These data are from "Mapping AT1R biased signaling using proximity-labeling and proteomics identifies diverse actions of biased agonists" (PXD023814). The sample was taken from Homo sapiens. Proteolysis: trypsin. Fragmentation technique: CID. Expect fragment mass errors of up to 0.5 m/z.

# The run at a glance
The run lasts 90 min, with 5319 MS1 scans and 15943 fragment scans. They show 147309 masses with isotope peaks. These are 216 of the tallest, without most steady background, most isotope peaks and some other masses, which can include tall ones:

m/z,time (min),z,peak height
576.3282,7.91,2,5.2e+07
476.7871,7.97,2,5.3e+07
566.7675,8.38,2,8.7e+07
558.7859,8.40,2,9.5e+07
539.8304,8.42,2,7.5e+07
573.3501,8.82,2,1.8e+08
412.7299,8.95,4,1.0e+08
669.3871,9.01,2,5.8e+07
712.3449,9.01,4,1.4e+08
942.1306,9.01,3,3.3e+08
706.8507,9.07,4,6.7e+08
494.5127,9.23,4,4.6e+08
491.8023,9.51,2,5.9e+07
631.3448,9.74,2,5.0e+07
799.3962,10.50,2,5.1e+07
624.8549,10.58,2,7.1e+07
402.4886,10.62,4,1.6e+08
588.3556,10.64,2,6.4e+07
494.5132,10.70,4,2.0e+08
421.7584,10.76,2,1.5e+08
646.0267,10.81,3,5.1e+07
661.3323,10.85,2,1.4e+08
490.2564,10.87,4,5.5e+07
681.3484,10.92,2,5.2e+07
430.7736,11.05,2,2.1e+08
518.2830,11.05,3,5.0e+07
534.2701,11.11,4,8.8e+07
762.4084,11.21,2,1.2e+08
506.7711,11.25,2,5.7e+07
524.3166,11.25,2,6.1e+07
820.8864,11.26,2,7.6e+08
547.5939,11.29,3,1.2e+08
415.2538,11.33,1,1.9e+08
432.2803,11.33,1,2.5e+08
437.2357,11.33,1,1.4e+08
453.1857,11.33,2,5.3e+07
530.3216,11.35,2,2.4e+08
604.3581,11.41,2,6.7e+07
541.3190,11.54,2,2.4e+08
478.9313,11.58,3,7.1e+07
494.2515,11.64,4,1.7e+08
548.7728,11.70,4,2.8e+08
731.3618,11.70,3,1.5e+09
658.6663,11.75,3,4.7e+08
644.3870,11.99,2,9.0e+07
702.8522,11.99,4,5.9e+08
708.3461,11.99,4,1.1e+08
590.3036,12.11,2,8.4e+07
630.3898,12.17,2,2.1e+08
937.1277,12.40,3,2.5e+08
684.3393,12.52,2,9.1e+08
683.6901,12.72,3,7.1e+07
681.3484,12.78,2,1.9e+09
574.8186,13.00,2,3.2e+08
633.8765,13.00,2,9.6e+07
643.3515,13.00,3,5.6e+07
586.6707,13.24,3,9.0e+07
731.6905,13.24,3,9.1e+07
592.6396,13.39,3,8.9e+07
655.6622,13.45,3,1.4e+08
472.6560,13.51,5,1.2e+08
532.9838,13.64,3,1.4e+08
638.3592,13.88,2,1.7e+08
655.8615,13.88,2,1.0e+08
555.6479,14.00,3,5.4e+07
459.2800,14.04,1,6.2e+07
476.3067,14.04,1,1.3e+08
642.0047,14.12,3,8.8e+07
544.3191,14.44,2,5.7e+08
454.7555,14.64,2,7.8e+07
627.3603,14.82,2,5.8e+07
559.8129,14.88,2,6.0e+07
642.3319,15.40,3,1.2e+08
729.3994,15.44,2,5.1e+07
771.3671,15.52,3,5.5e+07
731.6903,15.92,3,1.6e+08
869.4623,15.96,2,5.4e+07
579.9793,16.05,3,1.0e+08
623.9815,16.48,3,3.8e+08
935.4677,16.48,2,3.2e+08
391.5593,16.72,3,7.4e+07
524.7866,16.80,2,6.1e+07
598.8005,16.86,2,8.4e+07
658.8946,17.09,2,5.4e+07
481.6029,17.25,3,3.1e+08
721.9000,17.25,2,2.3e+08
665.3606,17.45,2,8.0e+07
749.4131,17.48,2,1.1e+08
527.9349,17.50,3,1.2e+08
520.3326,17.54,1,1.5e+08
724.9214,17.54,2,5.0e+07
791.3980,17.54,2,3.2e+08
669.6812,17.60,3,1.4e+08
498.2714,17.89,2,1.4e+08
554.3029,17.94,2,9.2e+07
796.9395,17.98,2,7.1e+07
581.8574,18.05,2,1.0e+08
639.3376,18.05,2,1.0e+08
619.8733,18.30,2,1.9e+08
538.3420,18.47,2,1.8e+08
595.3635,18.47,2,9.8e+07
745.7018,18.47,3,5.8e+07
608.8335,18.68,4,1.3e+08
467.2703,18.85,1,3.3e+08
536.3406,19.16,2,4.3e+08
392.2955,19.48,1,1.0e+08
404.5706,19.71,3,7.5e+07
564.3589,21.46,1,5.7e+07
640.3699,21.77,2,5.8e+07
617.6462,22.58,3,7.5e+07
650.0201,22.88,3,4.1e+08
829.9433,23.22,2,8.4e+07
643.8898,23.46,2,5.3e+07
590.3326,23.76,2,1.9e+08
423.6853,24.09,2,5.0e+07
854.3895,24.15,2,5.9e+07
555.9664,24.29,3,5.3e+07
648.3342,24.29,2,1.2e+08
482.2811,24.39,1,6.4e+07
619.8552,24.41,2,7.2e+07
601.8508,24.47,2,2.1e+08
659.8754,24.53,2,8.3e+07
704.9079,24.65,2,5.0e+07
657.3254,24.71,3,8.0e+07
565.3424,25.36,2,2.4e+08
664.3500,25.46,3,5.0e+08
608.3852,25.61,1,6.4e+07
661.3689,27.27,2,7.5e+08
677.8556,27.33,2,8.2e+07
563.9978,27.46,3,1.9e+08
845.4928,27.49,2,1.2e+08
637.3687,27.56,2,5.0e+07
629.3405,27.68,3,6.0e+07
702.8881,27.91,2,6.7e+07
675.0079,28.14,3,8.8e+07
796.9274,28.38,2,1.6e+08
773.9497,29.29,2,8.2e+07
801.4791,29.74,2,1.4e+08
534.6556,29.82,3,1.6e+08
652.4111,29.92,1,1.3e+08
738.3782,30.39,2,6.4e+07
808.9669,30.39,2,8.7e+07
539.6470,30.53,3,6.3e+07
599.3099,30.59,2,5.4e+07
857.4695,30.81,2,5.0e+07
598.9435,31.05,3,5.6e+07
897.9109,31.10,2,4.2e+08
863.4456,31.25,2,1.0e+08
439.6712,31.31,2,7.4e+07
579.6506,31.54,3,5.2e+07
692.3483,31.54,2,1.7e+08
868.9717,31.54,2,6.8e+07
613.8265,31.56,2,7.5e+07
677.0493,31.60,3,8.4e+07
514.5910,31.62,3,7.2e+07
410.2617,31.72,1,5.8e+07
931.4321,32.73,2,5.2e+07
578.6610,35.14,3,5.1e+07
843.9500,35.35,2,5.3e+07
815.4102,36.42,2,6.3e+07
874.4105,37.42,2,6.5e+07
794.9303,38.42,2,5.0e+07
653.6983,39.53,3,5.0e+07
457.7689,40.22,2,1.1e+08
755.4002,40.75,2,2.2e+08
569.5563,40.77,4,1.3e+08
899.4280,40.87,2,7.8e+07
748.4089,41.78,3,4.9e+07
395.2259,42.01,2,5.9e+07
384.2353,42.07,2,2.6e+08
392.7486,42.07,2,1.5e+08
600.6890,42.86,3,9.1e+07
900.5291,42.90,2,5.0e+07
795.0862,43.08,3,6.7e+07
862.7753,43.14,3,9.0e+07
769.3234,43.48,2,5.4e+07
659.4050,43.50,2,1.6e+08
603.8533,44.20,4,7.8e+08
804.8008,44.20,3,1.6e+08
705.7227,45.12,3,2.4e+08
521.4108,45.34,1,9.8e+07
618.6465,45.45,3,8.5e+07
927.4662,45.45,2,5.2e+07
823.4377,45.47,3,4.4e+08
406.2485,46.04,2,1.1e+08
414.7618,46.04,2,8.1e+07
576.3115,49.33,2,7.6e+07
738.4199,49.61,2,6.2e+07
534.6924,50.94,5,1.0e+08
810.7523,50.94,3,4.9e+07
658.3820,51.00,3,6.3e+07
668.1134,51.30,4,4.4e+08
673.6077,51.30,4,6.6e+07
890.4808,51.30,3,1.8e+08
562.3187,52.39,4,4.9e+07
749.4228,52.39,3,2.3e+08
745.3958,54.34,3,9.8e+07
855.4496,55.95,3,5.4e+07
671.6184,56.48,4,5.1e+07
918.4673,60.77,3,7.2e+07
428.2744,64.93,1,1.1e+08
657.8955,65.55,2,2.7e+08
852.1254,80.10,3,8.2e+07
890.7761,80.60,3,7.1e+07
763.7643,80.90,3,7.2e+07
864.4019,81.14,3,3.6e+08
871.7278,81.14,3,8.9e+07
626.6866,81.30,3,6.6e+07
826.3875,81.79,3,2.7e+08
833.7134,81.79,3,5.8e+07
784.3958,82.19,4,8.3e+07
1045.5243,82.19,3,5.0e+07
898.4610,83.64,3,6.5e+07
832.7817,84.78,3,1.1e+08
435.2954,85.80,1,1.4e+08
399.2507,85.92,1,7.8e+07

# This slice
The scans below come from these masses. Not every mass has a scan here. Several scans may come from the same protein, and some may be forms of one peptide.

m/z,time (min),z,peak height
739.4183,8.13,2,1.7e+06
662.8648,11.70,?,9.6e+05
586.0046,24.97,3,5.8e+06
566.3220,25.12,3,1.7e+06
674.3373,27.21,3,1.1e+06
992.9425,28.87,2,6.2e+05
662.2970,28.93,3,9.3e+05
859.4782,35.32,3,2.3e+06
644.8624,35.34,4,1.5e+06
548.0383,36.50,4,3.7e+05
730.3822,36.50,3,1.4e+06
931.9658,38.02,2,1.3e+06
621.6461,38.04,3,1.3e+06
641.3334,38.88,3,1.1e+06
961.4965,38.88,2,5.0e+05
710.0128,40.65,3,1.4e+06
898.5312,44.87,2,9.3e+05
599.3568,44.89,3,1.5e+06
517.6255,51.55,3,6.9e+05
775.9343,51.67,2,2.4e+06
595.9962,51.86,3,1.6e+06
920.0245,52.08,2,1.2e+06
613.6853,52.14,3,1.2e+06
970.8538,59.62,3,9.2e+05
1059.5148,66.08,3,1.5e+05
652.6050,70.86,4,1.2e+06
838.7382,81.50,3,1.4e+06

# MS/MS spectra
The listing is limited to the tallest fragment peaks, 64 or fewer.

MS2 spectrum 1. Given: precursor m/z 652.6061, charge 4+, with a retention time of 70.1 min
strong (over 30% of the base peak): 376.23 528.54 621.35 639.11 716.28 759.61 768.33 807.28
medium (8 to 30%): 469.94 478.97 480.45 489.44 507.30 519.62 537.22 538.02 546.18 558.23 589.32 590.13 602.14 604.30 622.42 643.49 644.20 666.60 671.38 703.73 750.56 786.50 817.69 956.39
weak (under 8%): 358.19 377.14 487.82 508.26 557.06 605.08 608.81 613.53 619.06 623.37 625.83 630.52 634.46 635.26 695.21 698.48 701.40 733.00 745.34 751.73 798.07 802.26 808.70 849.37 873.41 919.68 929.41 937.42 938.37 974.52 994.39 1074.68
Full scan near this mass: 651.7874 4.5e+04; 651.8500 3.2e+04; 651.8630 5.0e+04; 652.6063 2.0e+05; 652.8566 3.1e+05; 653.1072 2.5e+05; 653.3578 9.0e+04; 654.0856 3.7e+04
Annotated peaks: y1 +K[TMT6plex] = 376.23, y2 +M = 507.30, y3 +N = 621.35, y5 +DI = 849.37, y8++ +SLQ = 589.32, y9++ +V = 639.11, y10++ +E = 703.73, y11++ +E = 768.33, y12++ +V = 817.69, b3 +[TMT6plex]-VTQ = 558.23, b4 +L = 671.38, b5 +D = 786.50, b6 +S = 873.41, b7 +T = 974.52, b9++ +VE = 602.14, b10++ +E = 666.60, b11++ +V = 716.28, b12++ +S = 759.61, y3-NH3 = 604.30, b12-H2O++ = 750.56, y1 13C = 377.14, y2 13C = 508.26, y3 13C = 622.42
Possible identities:
  [TMT6plex]-VTQLDSTVEEVSLQDINMK[TMT6plex]: secure, 99%

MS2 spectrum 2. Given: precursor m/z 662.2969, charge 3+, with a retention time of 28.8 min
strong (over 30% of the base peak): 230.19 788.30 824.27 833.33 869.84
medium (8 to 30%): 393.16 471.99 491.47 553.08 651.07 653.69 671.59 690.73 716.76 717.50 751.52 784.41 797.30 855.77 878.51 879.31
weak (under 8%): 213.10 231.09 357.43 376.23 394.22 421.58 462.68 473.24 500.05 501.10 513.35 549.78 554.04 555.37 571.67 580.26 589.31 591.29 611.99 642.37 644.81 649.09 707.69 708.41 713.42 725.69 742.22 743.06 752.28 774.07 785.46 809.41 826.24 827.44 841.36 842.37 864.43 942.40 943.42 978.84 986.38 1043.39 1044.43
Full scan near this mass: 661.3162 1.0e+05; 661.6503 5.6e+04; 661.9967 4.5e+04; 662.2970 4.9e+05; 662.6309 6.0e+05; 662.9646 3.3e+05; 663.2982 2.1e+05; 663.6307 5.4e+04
Annotated peaks: y2 +PN = 230.19, y3 +Y = 393.16, y4 +C[Carbamidomethyl] = 553.08, y6 +C[Carbamidomethyl]L = 826.24, y7 +C[Carbamidomethyl] = 986.38, y8 +G = 1043.39, b3 +[TMT6plex]-PSV = 513.35, b4 +E = 642.37, b5 +A = 713.42, b6 +A = 784.41, b7 +G = 841.36, b8++ +T = 471.99, b10++ +GC[Carbamidomethyl] = 580.26, b12++ +C[Carbamidomethyl]L = 716.76, b13++ +C[Carbamidomethyl] = 797.30, b14++ +Y = 878.51, y2-NH3 = 213.10, b9-H2O++ = 491.47, b13-H2O++ = 788.30, b14-H2O++ = 869.84, y3 13C = 394.22, y4 13C = 554.04, b6 13C = 785.46, b7 13C = 842.37
Possible identities:
  [TMT6plex]-PSVEAAGTGC[Carbamidomethyl]C[Carbamidomethyl]LC[Carbamidomethyl]YPN: secure, 99%

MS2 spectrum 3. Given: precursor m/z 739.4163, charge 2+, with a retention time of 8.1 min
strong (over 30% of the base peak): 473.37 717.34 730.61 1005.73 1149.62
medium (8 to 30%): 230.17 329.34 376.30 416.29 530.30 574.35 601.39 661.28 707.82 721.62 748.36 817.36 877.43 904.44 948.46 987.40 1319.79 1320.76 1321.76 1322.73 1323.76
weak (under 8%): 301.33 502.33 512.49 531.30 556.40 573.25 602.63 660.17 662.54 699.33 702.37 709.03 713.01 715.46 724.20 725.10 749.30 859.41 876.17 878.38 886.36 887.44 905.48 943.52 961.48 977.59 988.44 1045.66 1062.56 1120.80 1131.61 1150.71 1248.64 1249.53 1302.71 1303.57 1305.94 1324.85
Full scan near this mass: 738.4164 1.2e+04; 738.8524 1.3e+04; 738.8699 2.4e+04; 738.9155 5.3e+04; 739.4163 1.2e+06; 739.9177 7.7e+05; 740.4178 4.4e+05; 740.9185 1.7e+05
Annotated peaks: y1 +K[TMT6plex] = 376.30, y2 +P = 473.37, y3 +T = 574.35, y4 +S = 661.28, y5 +S = 748.36, y6 +E = 877.43, y7 +A = 948.46, y8 +N = 1062.56, y9 +S = 1149.62, b1 +[TMT6plex]-V = 329.34, b2 +S = 416.29, b3 +N = 530.30, b4 +A = 601.39, b6 +ES = 817.36, b7 +S = 904.44, y3-H2O = 556.40, y6-H2O = 859.41, y9-H2O = 1131.61, b7-H2O = 886.36, b8-H2O = 987.40, a1 = 301.33, a3 = 502.33, a4 = 573.25, a5 = 702.37, a8 = 977.59, precursor-H2O++ = 730.61, b3 13C = 531.30, y5 13C = 749.30, y6 13C = 878.38, b7 13C = 905.48, y9 13C = 1150.71
Possible identities:
  [TMT6plex]-VSNAESSTPK[TMT6plex]: secure, 99%

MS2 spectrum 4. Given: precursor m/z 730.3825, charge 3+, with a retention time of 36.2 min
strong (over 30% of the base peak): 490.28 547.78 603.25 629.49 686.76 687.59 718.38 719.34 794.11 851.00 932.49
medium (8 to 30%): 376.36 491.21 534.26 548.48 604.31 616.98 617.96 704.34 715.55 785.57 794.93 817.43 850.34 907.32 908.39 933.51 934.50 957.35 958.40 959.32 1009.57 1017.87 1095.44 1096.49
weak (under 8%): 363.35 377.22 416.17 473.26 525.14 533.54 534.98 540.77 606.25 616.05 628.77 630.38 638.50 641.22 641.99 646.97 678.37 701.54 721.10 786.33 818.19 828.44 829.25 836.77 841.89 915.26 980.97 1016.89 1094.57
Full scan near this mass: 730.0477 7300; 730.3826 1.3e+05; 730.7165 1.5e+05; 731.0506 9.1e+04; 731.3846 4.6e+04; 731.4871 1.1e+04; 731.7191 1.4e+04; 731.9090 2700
Annotated peaks: y2 +NK[TMT6plex] = 490.28, y4 +DI = 718.38, y5 +V = 817.43, y6 +D = 932.49, y7 +Y = 1095.44, y7++ = 548.48, y8++ +H = 616.98, b6 = 957.35, b7 +H = 1094.57, b7++ = 547.78, b8++ +Y = 629.49, b9++ +D = 686.76, b13++ = 907.32, y2-NH3 = 473.26, a4 = 704.34, b3 or y3 = 603.25, y11++ or b11++ = 794.11, y12++ or b12++ = 850.34, y2 13C = 491.21, y4 13C = 719.34, y6 13C = 933.51, y7 13C = 1096.49
Possible identities:
  [TMT6plex]-MELEPQHYDVDINK[TMT6plex]: secure, 99%

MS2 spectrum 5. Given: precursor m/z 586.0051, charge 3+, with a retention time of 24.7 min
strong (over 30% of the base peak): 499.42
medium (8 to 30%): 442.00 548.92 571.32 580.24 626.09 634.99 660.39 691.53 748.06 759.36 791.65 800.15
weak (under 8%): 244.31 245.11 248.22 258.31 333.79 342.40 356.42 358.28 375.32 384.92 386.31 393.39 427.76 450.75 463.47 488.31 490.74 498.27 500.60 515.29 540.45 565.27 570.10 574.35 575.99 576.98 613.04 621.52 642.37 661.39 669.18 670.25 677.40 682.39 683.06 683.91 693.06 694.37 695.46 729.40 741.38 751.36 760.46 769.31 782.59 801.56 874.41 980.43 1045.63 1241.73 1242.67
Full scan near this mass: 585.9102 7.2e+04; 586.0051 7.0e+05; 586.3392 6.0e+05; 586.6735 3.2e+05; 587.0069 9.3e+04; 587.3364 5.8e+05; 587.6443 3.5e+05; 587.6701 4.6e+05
Annotated peaks: y3 +LSR = 375.32, y4 +I = 488.31, y6 +AT = 660.39, y7 +V = 759.36, y8 +D = 874.41, y10 +GN = 1045.63, y12 +PV = 1241.73, b2++ +[TMT6plex]-RE = 258.31, b5++ +PVG = 384.92, b6++ +N = 442.00, b7++ +D = 499.42, b8++ +V = 548.92, b10++ +AT = 634.99, b11++ +I = 691.53, b12++ +L = 748.06, b13++ +S = 791.65, y5-H2O = 571.32, b2-NH3 = 498.27, b4-NH3 = 694.37, b5-NH3 = 751.36, b10-H2O++ = 626.09, b11-H2O++ = 682.39, precursor-H2O+++ = 580.24, y6 13C = 661.39, b4-NH3 13C = 695.46, y7 13C = 760.46
Possible identities:
  [TMT6plex]-REPVGNDVATILSR: probable, 90%

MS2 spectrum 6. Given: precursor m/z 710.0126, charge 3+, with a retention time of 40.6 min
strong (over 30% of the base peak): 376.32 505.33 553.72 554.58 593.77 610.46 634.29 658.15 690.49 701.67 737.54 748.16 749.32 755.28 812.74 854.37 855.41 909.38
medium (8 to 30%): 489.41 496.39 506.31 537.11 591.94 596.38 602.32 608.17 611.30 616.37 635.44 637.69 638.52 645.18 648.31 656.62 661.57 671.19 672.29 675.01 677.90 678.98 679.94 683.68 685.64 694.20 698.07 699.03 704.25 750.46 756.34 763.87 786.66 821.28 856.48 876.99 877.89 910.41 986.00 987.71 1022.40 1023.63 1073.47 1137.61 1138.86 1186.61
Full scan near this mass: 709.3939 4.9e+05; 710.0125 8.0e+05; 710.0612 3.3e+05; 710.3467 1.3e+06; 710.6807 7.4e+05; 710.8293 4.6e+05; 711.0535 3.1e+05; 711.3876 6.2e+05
Annotated peaks: y1 +K[TMT6plex] = 376.32, y2 +E = 505.33, y3 +E = 634.29, y4 +D = 749.32, y5 +C[Carbamidomethyl] = 909.38, y6 +L = 1022.40, y7 +D = 1137.61, y8++ +H = 637.69, b2 +[TMT6plex]-C[Carbamidomethyl]F = 537.11, b3 +A = 608.17, b4 +F = 755.28, b5 +V = 854.37, b6++ +H = 496.39, b7++ +D = 553.72, b8++ +L = 610.46, b9++ +C[Carbamidomethyl] = 690.49, b10++ +D = 748.16, b11++ +E = 812.74, b12++ +E = 876.99, precursor-H2O+++ = 704.25, y2 13C = 506.31, y3 13C = 635.44, y4 13C = 750.46, b4 13C = 756.34, b5 13C = 855.41, y5 13C = 910.41
Possible identities:
  [TMT6plex]-C[Carbamidomethyl]FAFVHDLC[Carbamidomethyl]DEEK[TMT6plex]: secure, 99%

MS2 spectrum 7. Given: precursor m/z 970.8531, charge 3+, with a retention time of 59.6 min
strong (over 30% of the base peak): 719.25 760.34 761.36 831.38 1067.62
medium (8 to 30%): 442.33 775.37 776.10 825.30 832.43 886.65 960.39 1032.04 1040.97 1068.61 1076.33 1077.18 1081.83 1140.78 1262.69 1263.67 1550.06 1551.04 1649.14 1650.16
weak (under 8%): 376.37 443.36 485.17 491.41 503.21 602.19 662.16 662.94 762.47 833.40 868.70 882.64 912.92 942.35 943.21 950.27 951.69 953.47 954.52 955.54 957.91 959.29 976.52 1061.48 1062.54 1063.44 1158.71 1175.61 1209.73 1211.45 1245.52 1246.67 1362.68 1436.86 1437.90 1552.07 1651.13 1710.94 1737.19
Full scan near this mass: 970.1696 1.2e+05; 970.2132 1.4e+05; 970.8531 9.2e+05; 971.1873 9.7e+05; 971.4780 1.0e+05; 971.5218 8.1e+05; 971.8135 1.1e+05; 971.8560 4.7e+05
Annotated peaks: y1 +K[TMT6plex] = 376.37, y2 +D = 491.41, y5 +PGD = 760.34, y6 +A = 831.38, y7 +E = 960.39, y8 +T = 1061.48, y9 +N = 1175.61, y10 +S = 1262.69, b2 +[TMT6plex]-VI = 442.33, b6 = 882.64, b7 +A = 953.47, b8 +Q = 1081.83, b9 +Q = 1209.73, b11 +NL = 1436.86, b11++ = 719.25, b12 +I = 1550.06, b12++ = 775.37, b13 +V = 1649.14, b13++ = 825.30, b14++ +S = 868.70, b17++ +NTE = 1040.97, b18++ +A = 1076.33, y10-NH3 = 1245.52, b17-H2O++ or b17-NH3++ = 1032.04, b2 13C = 443.36, y5 13C = 761.36, y6 13C = 832.43, b7 13C = 954.52, y8 13C = 1062.54, y10-NH3 13C = 1246.67, y10 13C = 1263.67, b11 13C = 1437.90, b12 13C = 1551.04
Possible identities:
  [TMT6plex]-VIPDDLAQQNLIVSNTEAPGDDK[TMT6plex]: secure, 99%

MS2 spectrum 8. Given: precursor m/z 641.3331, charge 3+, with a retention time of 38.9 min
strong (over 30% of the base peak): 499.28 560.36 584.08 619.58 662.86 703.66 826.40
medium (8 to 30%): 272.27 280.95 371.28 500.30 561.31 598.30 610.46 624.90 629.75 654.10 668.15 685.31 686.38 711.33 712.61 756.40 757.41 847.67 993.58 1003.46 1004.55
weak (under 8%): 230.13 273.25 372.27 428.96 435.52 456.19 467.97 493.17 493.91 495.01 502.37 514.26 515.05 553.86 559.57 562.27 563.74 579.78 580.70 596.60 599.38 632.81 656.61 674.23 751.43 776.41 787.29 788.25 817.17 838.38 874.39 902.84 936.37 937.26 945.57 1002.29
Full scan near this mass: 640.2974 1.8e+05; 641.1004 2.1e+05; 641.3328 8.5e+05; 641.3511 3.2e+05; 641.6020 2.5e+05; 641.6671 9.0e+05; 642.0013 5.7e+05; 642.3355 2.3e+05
Annotated peaks: y2 +PR = 272.27, y3 +V = 371.28, y4 +Q = 499.28, y5 +V = 598.30, y7 +AS = 756.40, b2 +[TMT6plex]-PE = 456.19, b5 +PSF = 787.29, b7 +SE = 1003.46, b7++ = 502.37, b8++ +Y = 584.08, b9++ +A = 619.58, b10++ +S = 662.86, b11++ +V = 712.61, b12++ +Q = 776.41, b13++ +V = 826.40, b9-H2O++ = 610.46, b11-H2O++ = 703.66, y6 or y12++ = 685.31, y3 13C = 372.27, y4 13C = 500.30, y7 13C = 757.41, b7 13C = 1004.55
Possible identities:
  [TMT6plex]-PEPSFSEYASVQVPR: secure, 99%

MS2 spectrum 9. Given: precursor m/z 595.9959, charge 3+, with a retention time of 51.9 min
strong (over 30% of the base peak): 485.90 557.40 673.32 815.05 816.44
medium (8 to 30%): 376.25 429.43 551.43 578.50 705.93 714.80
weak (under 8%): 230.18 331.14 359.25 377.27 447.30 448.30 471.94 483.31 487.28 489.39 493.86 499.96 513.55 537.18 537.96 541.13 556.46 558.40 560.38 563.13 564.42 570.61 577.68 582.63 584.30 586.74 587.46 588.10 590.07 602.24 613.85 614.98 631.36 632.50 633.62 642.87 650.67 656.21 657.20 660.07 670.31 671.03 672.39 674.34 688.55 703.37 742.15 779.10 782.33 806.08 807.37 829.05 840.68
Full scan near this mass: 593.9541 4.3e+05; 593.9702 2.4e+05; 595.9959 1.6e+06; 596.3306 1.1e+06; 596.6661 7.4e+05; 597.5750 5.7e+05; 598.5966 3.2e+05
Annotated peaks: y1 +K[TMT6plex] = 376.25, y2 +A = 447.30, y3 +L = 560.38, y4 +A = 631.36, y8++ = 557.40, y11++ +QAD = 714.80, b2 +[TMT6plex]-EQ = 487.28, b4 +AD = 673.32, b8++ = 578.50, b9++ +A = 613.85, b10++ +L = 670.31, y2-H2O = 429.43, y1 13C = 377.27, y4 13C = 632.50, b4 13C = 674.34
Possible identities:
  [TMT6plex]-EQADFAIEALAK[TMT6plex] plus a sodium ion in place of a proton (+21.982 Da), site not determined: favoured, 65%
  [TMT6plex]-EQADFALEALAK[TMT6plex], carrying a sodium ion in place of a proton (+21.982 Da) at an undetermined site: outside chance, 20%

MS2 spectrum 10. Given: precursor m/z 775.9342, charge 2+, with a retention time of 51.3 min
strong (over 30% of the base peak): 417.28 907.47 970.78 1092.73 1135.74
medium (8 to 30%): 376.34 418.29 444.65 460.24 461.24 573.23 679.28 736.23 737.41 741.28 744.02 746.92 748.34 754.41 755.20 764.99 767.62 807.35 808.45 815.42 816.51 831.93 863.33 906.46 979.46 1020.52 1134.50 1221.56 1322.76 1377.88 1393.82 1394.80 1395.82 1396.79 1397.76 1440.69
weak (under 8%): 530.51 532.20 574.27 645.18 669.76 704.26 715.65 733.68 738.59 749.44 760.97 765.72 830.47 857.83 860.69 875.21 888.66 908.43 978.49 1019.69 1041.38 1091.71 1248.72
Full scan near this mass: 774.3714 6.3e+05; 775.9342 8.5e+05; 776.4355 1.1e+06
Annotated peaks: y3 +IER = 417.28, y4 +D = 532.20, y5 +I = 645.18, y7 +AV = 815.42, y8 +Y = 978.49, b2 +[TMT6plex]-TE = 460.24, b3 +L = 573.23, b4 +Y = 736.23, b5 +A = 807.35, b6 +V = 906.46, b7 +I = 1019.69, b8 +D = 1134.50, y3 13C = 418.29, b3 13C = 574.27
Possible identities:
  [TMT6plex]-TELYAVIDIER: secure, 99%

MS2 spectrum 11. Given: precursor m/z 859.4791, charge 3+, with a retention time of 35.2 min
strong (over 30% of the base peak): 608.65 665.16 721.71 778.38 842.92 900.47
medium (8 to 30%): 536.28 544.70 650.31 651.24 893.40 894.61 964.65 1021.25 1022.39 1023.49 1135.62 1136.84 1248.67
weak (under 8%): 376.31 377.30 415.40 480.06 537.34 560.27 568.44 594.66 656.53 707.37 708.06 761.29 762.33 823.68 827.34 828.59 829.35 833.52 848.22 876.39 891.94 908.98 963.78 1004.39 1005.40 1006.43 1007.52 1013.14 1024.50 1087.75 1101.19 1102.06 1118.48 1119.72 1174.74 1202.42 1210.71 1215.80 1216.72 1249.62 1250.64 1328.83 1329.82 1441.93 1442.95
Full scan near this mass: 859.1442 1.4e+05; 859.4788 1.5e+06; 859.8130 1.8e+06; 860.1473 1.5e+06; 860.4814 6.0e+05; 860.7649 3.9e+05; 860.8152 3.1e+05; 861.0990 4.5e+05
Annotated peaks: y1 +K[TMT6plex] = 376.31, y2 +C[Carbamidomethyl] = 536.28, y3 +N = 650.31, y4 +Q = 778.38, y5 +D = 893.40, y6 +E = 1022.39, y7 +L = 1135.62, y7++ = 568.44, y8 +I = 1248.67, b3++ +[TMT6plex]-K[TMT6plex]LE = 415.40, b5 +EE = 1087.75, b5++ = 544.70, b6 +Q = 1215.80, b6++ = 608.65, b7 +I = 1328.83, b7++ = 665.16, b8 +I = 1441.93, b8++ = 721.71, b10++ +LE = 842.92, b11++ +D = 900.47, b13++ +QN = 1021.25, b14++ +C[Carbamidomethyl] = 1101.19, y4-NH3 = 761.29, y5-NH3 = 876.39, y6-H2O = 1004.39, y6-NH3 = 1005.40, y7-NH3 = 1118.48, b10-H2O++ = 833.52, y1 13C = 377.30, y2 13C = 537.34, y4-NH3 13C = 762.33, y6-NH3 13C = 1006.43, y6 13C = 1023.49, b6 13C = 1216.72, y8 13C = 1249.62
Possible identities:
  [TMT6plex]-K[TMT6plex]LEEEQIILEDQNC[Carbamidomethyl]K[TMT6plex]: secure, 99%

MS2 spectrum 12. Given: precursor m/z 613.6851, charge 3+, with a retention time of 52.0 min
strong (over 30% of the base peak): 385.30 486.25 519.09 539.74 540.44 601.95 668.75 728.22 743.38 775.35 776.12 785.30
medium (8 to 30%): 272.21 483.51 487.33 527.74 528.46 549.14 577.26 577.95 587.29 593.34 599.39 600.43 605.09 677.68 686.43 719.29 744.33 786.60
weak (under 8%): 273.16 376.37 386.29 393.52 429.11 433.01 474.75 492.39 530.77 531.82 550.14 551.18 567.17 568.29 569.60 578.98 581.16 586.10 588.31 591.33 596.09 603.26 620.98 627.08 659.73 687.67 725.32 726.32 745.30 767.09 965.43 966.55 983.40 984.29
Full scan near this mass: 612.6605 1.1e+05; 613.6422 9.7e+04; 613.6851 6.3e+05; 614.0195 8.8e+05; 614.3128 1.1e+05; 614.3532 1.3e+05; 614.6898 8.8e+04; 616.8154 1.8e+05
Annotated peaks: y2 +PR = 272.21, y3 +I = 385.30, y4 +T = 486.25, y5 +I = 599.39, y6 +S = 686.43, y7 +G = 743.38, y10++ +PTL = 527.74, y12++ +PT = 627.08, b3 +[TMT6plex]-EEV = 587.29, b5 +PT = 785.30, b7 +PT = 983.40, b7++ = 492.39, b8++ +L = 549.14, b9++ +G = 577.26, b10++ +S = 620.98, b11++ +I = 677.68, b12++ +T = 728.22, b7-H2O++ = 483.51, b8-H2O++ = 539.74, b9-H2O++ = 568.29, b13-H2O++ = 775.35, y3 13C = 386.29, y4 13C = 487.33, b3 13C = 588.31, y7 13C = 744.33
Possible identities:
  [TMT6plex]-EEVPTPTLGSITIPR: secure, 99%

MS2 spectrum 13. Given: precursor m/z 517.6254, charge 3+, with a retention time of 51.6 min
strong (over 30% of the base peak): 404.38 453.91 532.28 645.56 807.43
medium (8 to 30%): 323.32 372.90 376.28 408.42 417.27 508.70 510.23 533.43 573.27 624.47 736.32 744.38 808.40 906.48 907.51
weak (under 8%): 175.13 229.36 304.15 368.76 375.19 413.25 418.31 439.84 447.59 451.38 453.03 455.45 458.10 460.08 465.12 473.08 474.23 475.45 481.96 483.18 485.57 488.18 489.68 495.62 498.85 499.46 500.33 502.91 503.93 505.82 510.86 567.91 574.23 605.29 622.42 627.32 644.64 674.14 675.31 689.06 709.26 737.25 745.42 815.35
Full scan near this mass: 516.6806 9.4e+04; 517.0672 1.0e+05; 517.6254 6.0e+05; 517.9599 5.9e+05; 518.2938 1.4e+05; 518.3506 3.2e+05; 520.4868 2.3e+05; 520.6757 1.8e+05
The same neutral mass as scan 10, at another charge and at about the same time. The peaks in common include scan 10's b3, b4, b5, b6, y3, y4 and y7.
Annotated peaks: y2 +ER = 304.15, y3 +I = 417.27, y4 +D = 532.28, y5++ +I = 323.32, y6 +V = 744.38, y6++ = 372.90, y7 +A = 815.35, y7++ = 408.42, y8++ +Y = 489.68, b3 +[TMT6plex]-TEL = 573.27, b4 +Y = 736.32, b5 +A = 807.43, b5++ = 404.38, b6 +V = 906.48, b6++ = 453.91, b7++ +I = 510.23, b9++ +DI = 624.47, b10++ +E = 689.06, y3 13C = 418.31, y4 13C = 533.43, b3 13C = 574.23, b4 13C = 737.25, y6 13C = 745.42, b5 13C = 808.40, b6 13C = 907.51
Possible identities:
  [TMT6plex]-TELYAVIDIER: secure, 99%

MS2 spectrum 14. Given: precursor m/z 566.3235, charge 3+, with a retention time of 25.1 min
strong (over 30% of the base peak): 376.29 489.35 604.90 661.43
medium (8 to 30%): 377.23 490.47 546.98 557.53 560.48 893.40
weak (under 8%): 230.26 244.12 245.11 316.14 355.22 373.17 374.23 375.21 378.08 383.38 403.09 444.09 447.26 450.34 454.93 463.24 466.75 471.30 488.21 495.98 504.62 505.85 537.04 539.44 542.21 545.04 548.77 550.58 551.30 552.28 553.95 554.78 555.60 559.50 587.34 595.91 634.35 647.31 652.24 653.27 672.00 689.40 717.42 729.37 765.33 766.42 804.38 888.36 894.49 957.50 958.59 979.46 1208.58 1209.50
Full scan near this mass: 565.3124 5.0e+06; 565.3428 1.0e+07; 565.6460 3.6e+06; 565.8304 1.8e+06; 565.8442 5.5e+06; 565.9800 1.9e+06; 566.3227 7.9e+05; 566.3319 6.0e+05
Annotated peaks: y1 +K[TMT6plex] = 376.29, y2 +I = 489.35, y2++ = 245.11, y5++ +DEA = 403.09, y6++ +Q = 466.75, b3 +[TMT6plex]-GYT = 551.30, b4 +T = 652.24, b5 +L = 765.33, b5++ = 383.38, b6 +Q = 893.40, b6++ = 447.26, b9 +DEA = 1208.58, b9++ = 604.90, b10++ +I = 661.43, b7-H2O++ = 495.98, b9-H2O++ = 595.91, y1 13C = 377.23, b4 13C = 653.27, b5 13C = 766.42, b6 13C = 894.49, b9 13C = 1209.50
Possible identities:
  [TMT6plex]-GYTTLQDEAIK[TMT6plex]: secure, 99%

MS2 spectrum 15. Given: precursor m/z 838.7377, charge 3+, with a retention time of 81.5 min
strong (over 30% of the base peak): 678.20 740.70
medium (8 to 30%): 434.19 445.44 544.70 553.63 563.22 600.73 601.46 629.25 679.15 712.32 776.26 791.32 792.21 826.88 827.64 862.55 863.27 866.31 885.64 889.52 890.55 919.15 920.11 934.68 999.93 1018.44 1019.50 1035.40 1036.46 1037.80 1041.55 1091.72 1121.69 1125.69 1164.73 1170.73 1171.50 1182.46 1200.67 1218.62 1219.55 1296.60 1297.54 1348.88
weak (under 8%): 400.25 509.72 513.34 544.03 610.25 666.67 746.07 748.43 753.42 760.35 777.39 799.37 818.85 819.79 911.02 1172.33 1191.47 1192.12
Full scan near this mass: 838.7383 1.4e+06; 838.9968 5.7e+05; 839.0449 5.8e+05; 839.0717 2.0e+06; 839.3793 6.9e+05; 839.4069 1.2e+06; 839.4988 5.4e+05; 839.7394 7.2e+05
Annotated peaks: y3 +C[Carbamidomethyl]VR = 434.19, y4 +E = 563.22, y5 +D = 678.20, y6 +I = 791.32, y8 +DE = 1035.40, y9 +F = 1182.46, y10 +N = 1296.60, b4 = 629.25, b5 +F = 776.26, b6 +L = 889.52, b7 +E = 1018.44, b9 +SL = 1218.62, b9++ = 610.25, b10++ +N = 666.67, b11++ +F = 740.70, b13++ +DE = 862.55, b14++ +I = 919.15, b18++ = 1170.73, b9-H2O++ = 600.73, a5 = 748.43, y5 13C = 679.15, b5 13C = 777.39, y6 13C = 792.21, b9 13C = 1219.55, y10 13C = 1297.54
Possible identities:
  [TMT6plex]-AAQEFLESLNFDEIDEC[Carbamidomethyl]VR: secure, 99%

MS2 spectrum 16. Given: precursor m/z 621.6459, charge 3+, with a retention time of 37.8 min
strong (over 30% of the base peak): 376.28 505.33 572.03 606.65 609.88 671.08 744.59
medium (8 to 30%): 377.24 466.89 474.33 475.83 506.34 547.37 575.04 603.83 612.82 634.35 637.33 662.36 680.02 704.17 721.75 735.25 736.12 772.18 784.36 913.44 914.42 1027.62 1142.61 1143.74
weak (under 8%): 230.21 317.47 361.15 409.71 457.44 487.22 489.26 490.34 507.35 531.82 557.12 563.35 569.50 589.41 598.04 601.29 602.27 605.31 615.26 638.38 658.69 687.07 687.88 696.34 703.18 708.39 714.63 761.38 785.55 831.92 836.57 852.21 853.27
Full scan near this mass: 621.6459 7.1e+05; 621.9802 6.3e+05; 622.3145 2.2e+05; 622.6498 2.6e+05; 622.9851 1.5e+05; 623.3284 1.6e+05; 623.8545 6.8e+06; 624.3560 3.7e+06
Annotated peaks: y1 +K[TMT6plex] = 376.28, y2 +E = 505.33, y3 +E = 634.35, y5 +DS = 836.57, y6++ +N = 475.83, b2 +[TMT6plex]-LM = 474.33, b3 +Y = 637.33, b4 +F = 784.36, b5 +E = 913.44, b5++ = 457.44, b6 +N = 1027.62, b7 +D = 1142.61, b7++ = 572.03, b8++ +S = 615.26, b9++ +E = 680.02, b10++ +E = 744.59, y2-H2O = 487.22, y5-H2O++ = 409.71, y6-H2O++ = 466.89, b9-H2O++ = 671.08, b10-H2O++ = 735.25, y1 13C = 377.24, y2 13C = 506.34, b3 13C = 638.38, b4 13C = 785.55, b5 13C = 914.42, b7 13C = 1143.74
Possible identities:
  [TMT6plex]-LMYFENDSEEK[TMT6plex]: secure, 99%

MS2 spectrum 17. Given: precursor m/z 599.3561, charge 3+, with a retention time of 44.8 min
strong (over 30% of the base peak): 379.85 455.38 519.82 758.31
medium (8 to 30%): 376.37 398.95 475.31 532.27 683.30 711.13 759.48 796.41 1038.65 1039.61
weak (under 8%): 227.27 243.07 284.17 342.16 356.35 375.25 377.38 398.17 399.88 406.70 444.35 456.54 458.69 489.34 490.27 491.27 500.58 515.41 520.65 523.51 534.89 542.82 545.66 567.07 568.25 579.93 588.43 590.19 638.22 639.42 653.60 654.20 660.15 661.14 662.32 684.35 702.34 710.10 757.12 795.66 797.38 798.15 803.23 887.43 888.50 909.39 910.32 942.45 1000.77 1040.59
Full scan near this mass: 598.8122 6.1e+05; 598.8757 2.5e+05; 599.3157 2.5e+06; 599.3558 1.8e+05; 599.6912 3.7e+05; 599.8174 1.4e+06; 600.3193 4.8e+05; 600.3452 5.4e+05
Annotated peaks: y1 +K[TMT6plex] = 376.37, y2 +V = 475.31, y3 +G = 532.27, y5 +PE = 758.31, y5++ = 379.85, y6 +E = 887.43, y6++ = 444.35, b4 = 683.30, b5 +L = 796.41, b5++ = 398.95, b6 +L = 909.39, b6++ = 455.38, b7 +E = 1038.65, b7++ = 519.82, b11++ = 711.13, y1 13C = 377.38, b4 13C = 684.35, y5 13C = 759.48, b5 13C = 797.38, y6 13C = 888.50, b7 13C = 1039.61
Possible identities:
  [TMT6plex]-DPQILLEPEGVK[TMT6plex]: secure, 99%

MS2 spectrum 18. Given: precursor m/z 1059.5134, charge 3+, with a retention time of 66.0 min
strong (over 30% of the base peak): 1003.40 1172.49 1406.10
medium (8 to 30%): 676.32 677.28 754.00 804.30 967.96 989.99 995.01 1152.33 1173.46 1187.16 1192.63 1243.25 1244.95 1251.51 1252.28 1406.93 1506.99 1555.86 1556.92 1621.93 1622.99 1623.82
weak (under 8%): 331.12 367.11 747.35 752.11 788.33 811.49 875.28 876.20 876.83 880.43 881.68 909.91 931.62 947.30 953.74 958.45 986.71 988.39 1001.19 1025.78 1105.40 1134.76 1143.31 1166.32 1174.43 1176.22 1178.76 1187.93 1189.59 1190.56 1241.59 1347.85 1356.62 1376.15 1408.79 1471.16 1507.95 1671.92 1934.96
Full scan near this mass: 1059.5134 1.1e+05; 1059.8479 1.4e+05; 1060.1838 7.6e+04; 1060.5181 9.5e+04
Annotated peaks: y3 +FSN = 367.11, y6 +PLV = 676.32, y7 +Q = 804.30, y8 +A = 875.28, y9 +L = 988.39, y11 +PS = 1172.49, y15 = 1555.86, b1 +[TMT6plex]-T = 331.12, b5 = 747.35, b8 +END = 1105.40, b9 +S = 1192.63, b12++ +SNL = 754.00, b13 +D = 1621.93, b17++ = 1003.40, b21++ = 1187.16, b25++ = 1406.10, b16-H2O++ = 958.45, b22++ or a10 = 1251.51, y11 13C = 1173.46, y15 13C = 1556.92, b13 13C = 1622.99
Possible identities:
  [TMT6plex]-TPSTMENDSSNLDPSQAPSLAQPLVFSN: secure, 99%

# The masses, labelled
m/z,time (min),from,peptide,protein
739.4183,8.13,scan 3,[TMT6plex]-VSNAESSTPK[TMT6plex],FRS2
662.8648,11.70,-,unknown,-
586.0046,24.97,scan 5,[TMT6plex]-REPVGNDVATILSR,WASF3
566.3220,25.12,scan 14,[TMT6plex]-GYTTLQDEAIK[TMT6plex],MYO10
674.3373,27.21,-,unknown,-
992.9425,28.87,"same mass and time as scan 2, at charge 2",[TMT6plex]-PSVEAAGTGC[Carbamidomethyl]C[Carbamidomethyl]LC[Carbamidomethyl]YPN,TSPAN15
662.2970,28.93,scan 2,[TMT6plex]-PSVEAAGTGC[Carbamidomethyl]C[Carbamidomethyl]LC[Carbamidomethyl]YPN,TSPAN15
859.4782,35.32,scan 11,[TMT6plex]-K[TMT6plex]LEEEQIILEDQNC[Carbamidomethyl]K[TMT6plex],MYH9
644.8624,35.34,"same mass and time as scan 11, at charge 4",[TMT6plex]-K[TMT6plex]LEEEQIILEDQNC[Carbamidomethyl]K[TMT6plex],MYH9
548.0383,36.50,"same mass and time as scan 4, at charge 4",[TMT6plex]-MELEPQHYDVDINK[TMT6plex],PLEKHA6
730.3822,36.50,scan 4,[TMT6plex]-MELEPQHYDVDINK[TMT6plex],PLEKHA6
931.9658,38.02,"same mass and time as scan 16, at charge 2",[TMT6plex]-LMYFENDSEEK[TMT6plex],MYO10
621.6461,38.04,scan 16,[TMT6plex]-LMYFENDSEEK[TMT6plex],MYO10
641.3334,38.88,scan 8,[TMT6plex]-PEPSFSEYASVQVPR,SIRPA
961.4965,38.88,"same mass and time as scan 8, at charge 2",[TMT6plex]-PEPSFSEYASVQVPR,SIRPA
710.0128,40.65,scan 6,[TMT6plex]-C[Carbamidomethyl]FAFVHDLC[Carbamidomethyl]DEEK[TMT6plex],METTL2B (or a close relative)
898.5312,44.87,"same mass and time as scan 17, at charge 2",[TMT6plex]-DPQILLEPEGVK[TMT6plex],FRS2
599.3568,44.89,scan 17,[TMT6plex]-DPQILLEPEGVK[TMT6plex],FRS2
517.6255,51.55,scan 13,[TMT6plex]-TELYAVIDIER,FRS2
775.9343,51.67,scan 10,[TMT6plex]-TELYAVIDIER,FRS2
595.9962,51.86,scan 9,[TMT6plex]-EQADFAIEALAK[TMT6plex] + a sodium ion in place of a proton (+21.982 Da) (site open) (I or L uncertain),MYH9 (or a close relative)
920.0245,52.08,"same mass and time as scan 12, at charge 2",[TMT6plex]-EEVPTPTLGSITIPR,DENND1A
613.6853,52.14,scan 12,[TMT6plex]-EEVPTPTLGSITIPR,DENND1A
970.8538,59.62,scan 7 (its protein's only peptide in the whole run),[TMT6plex]-VIPDDLAQQNLIVSNTEAPGDDK[TMT6plex],DSC2 (rests on one peptide)
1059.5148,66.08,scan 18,[TMT6plex]-TPSTMENDSSNLDPSQAPSLAQPLVFSN,UBAP2L
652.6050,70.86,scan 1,[TMT6plex]-VTQLDSTVEEVSLQDINMK[TMT6plex],WASF3
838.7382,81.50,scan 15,[TMT6plex]-AAQEFLESLNFDEIDEC[Carbamidomethyl]VR,MYO10

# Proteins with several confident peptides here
- Scans 1 and 5: 2 peptides of Actin-binding protein WASF3 (WASF3, Q9UPY6). These scans cover residues 80-98 and 467-480 of its 502 residues.
- Scans 3, 10, 13 and 17: 3 peptides of Fibroblast growth factor receptor substrate 2 (FRS2, Q8WU20). These scans cover residues 220-229, 239-250 and 468-478 of its 508 residues.
- Scans 9 and 11: 2 peptides of Myosin-9 (MYH9, P35579). These scans cover residues 408-419 and 975-989 of its 1960 residues. 1 of the peptides could also come from a close relative.
- Scans 14, 15 and 16: 3 peptides of Unconventional myosin-X (MYO10, Q9HD67). These scans cover residues 937-955, 1246-1256 and 1561-1571 of its 2058 residues.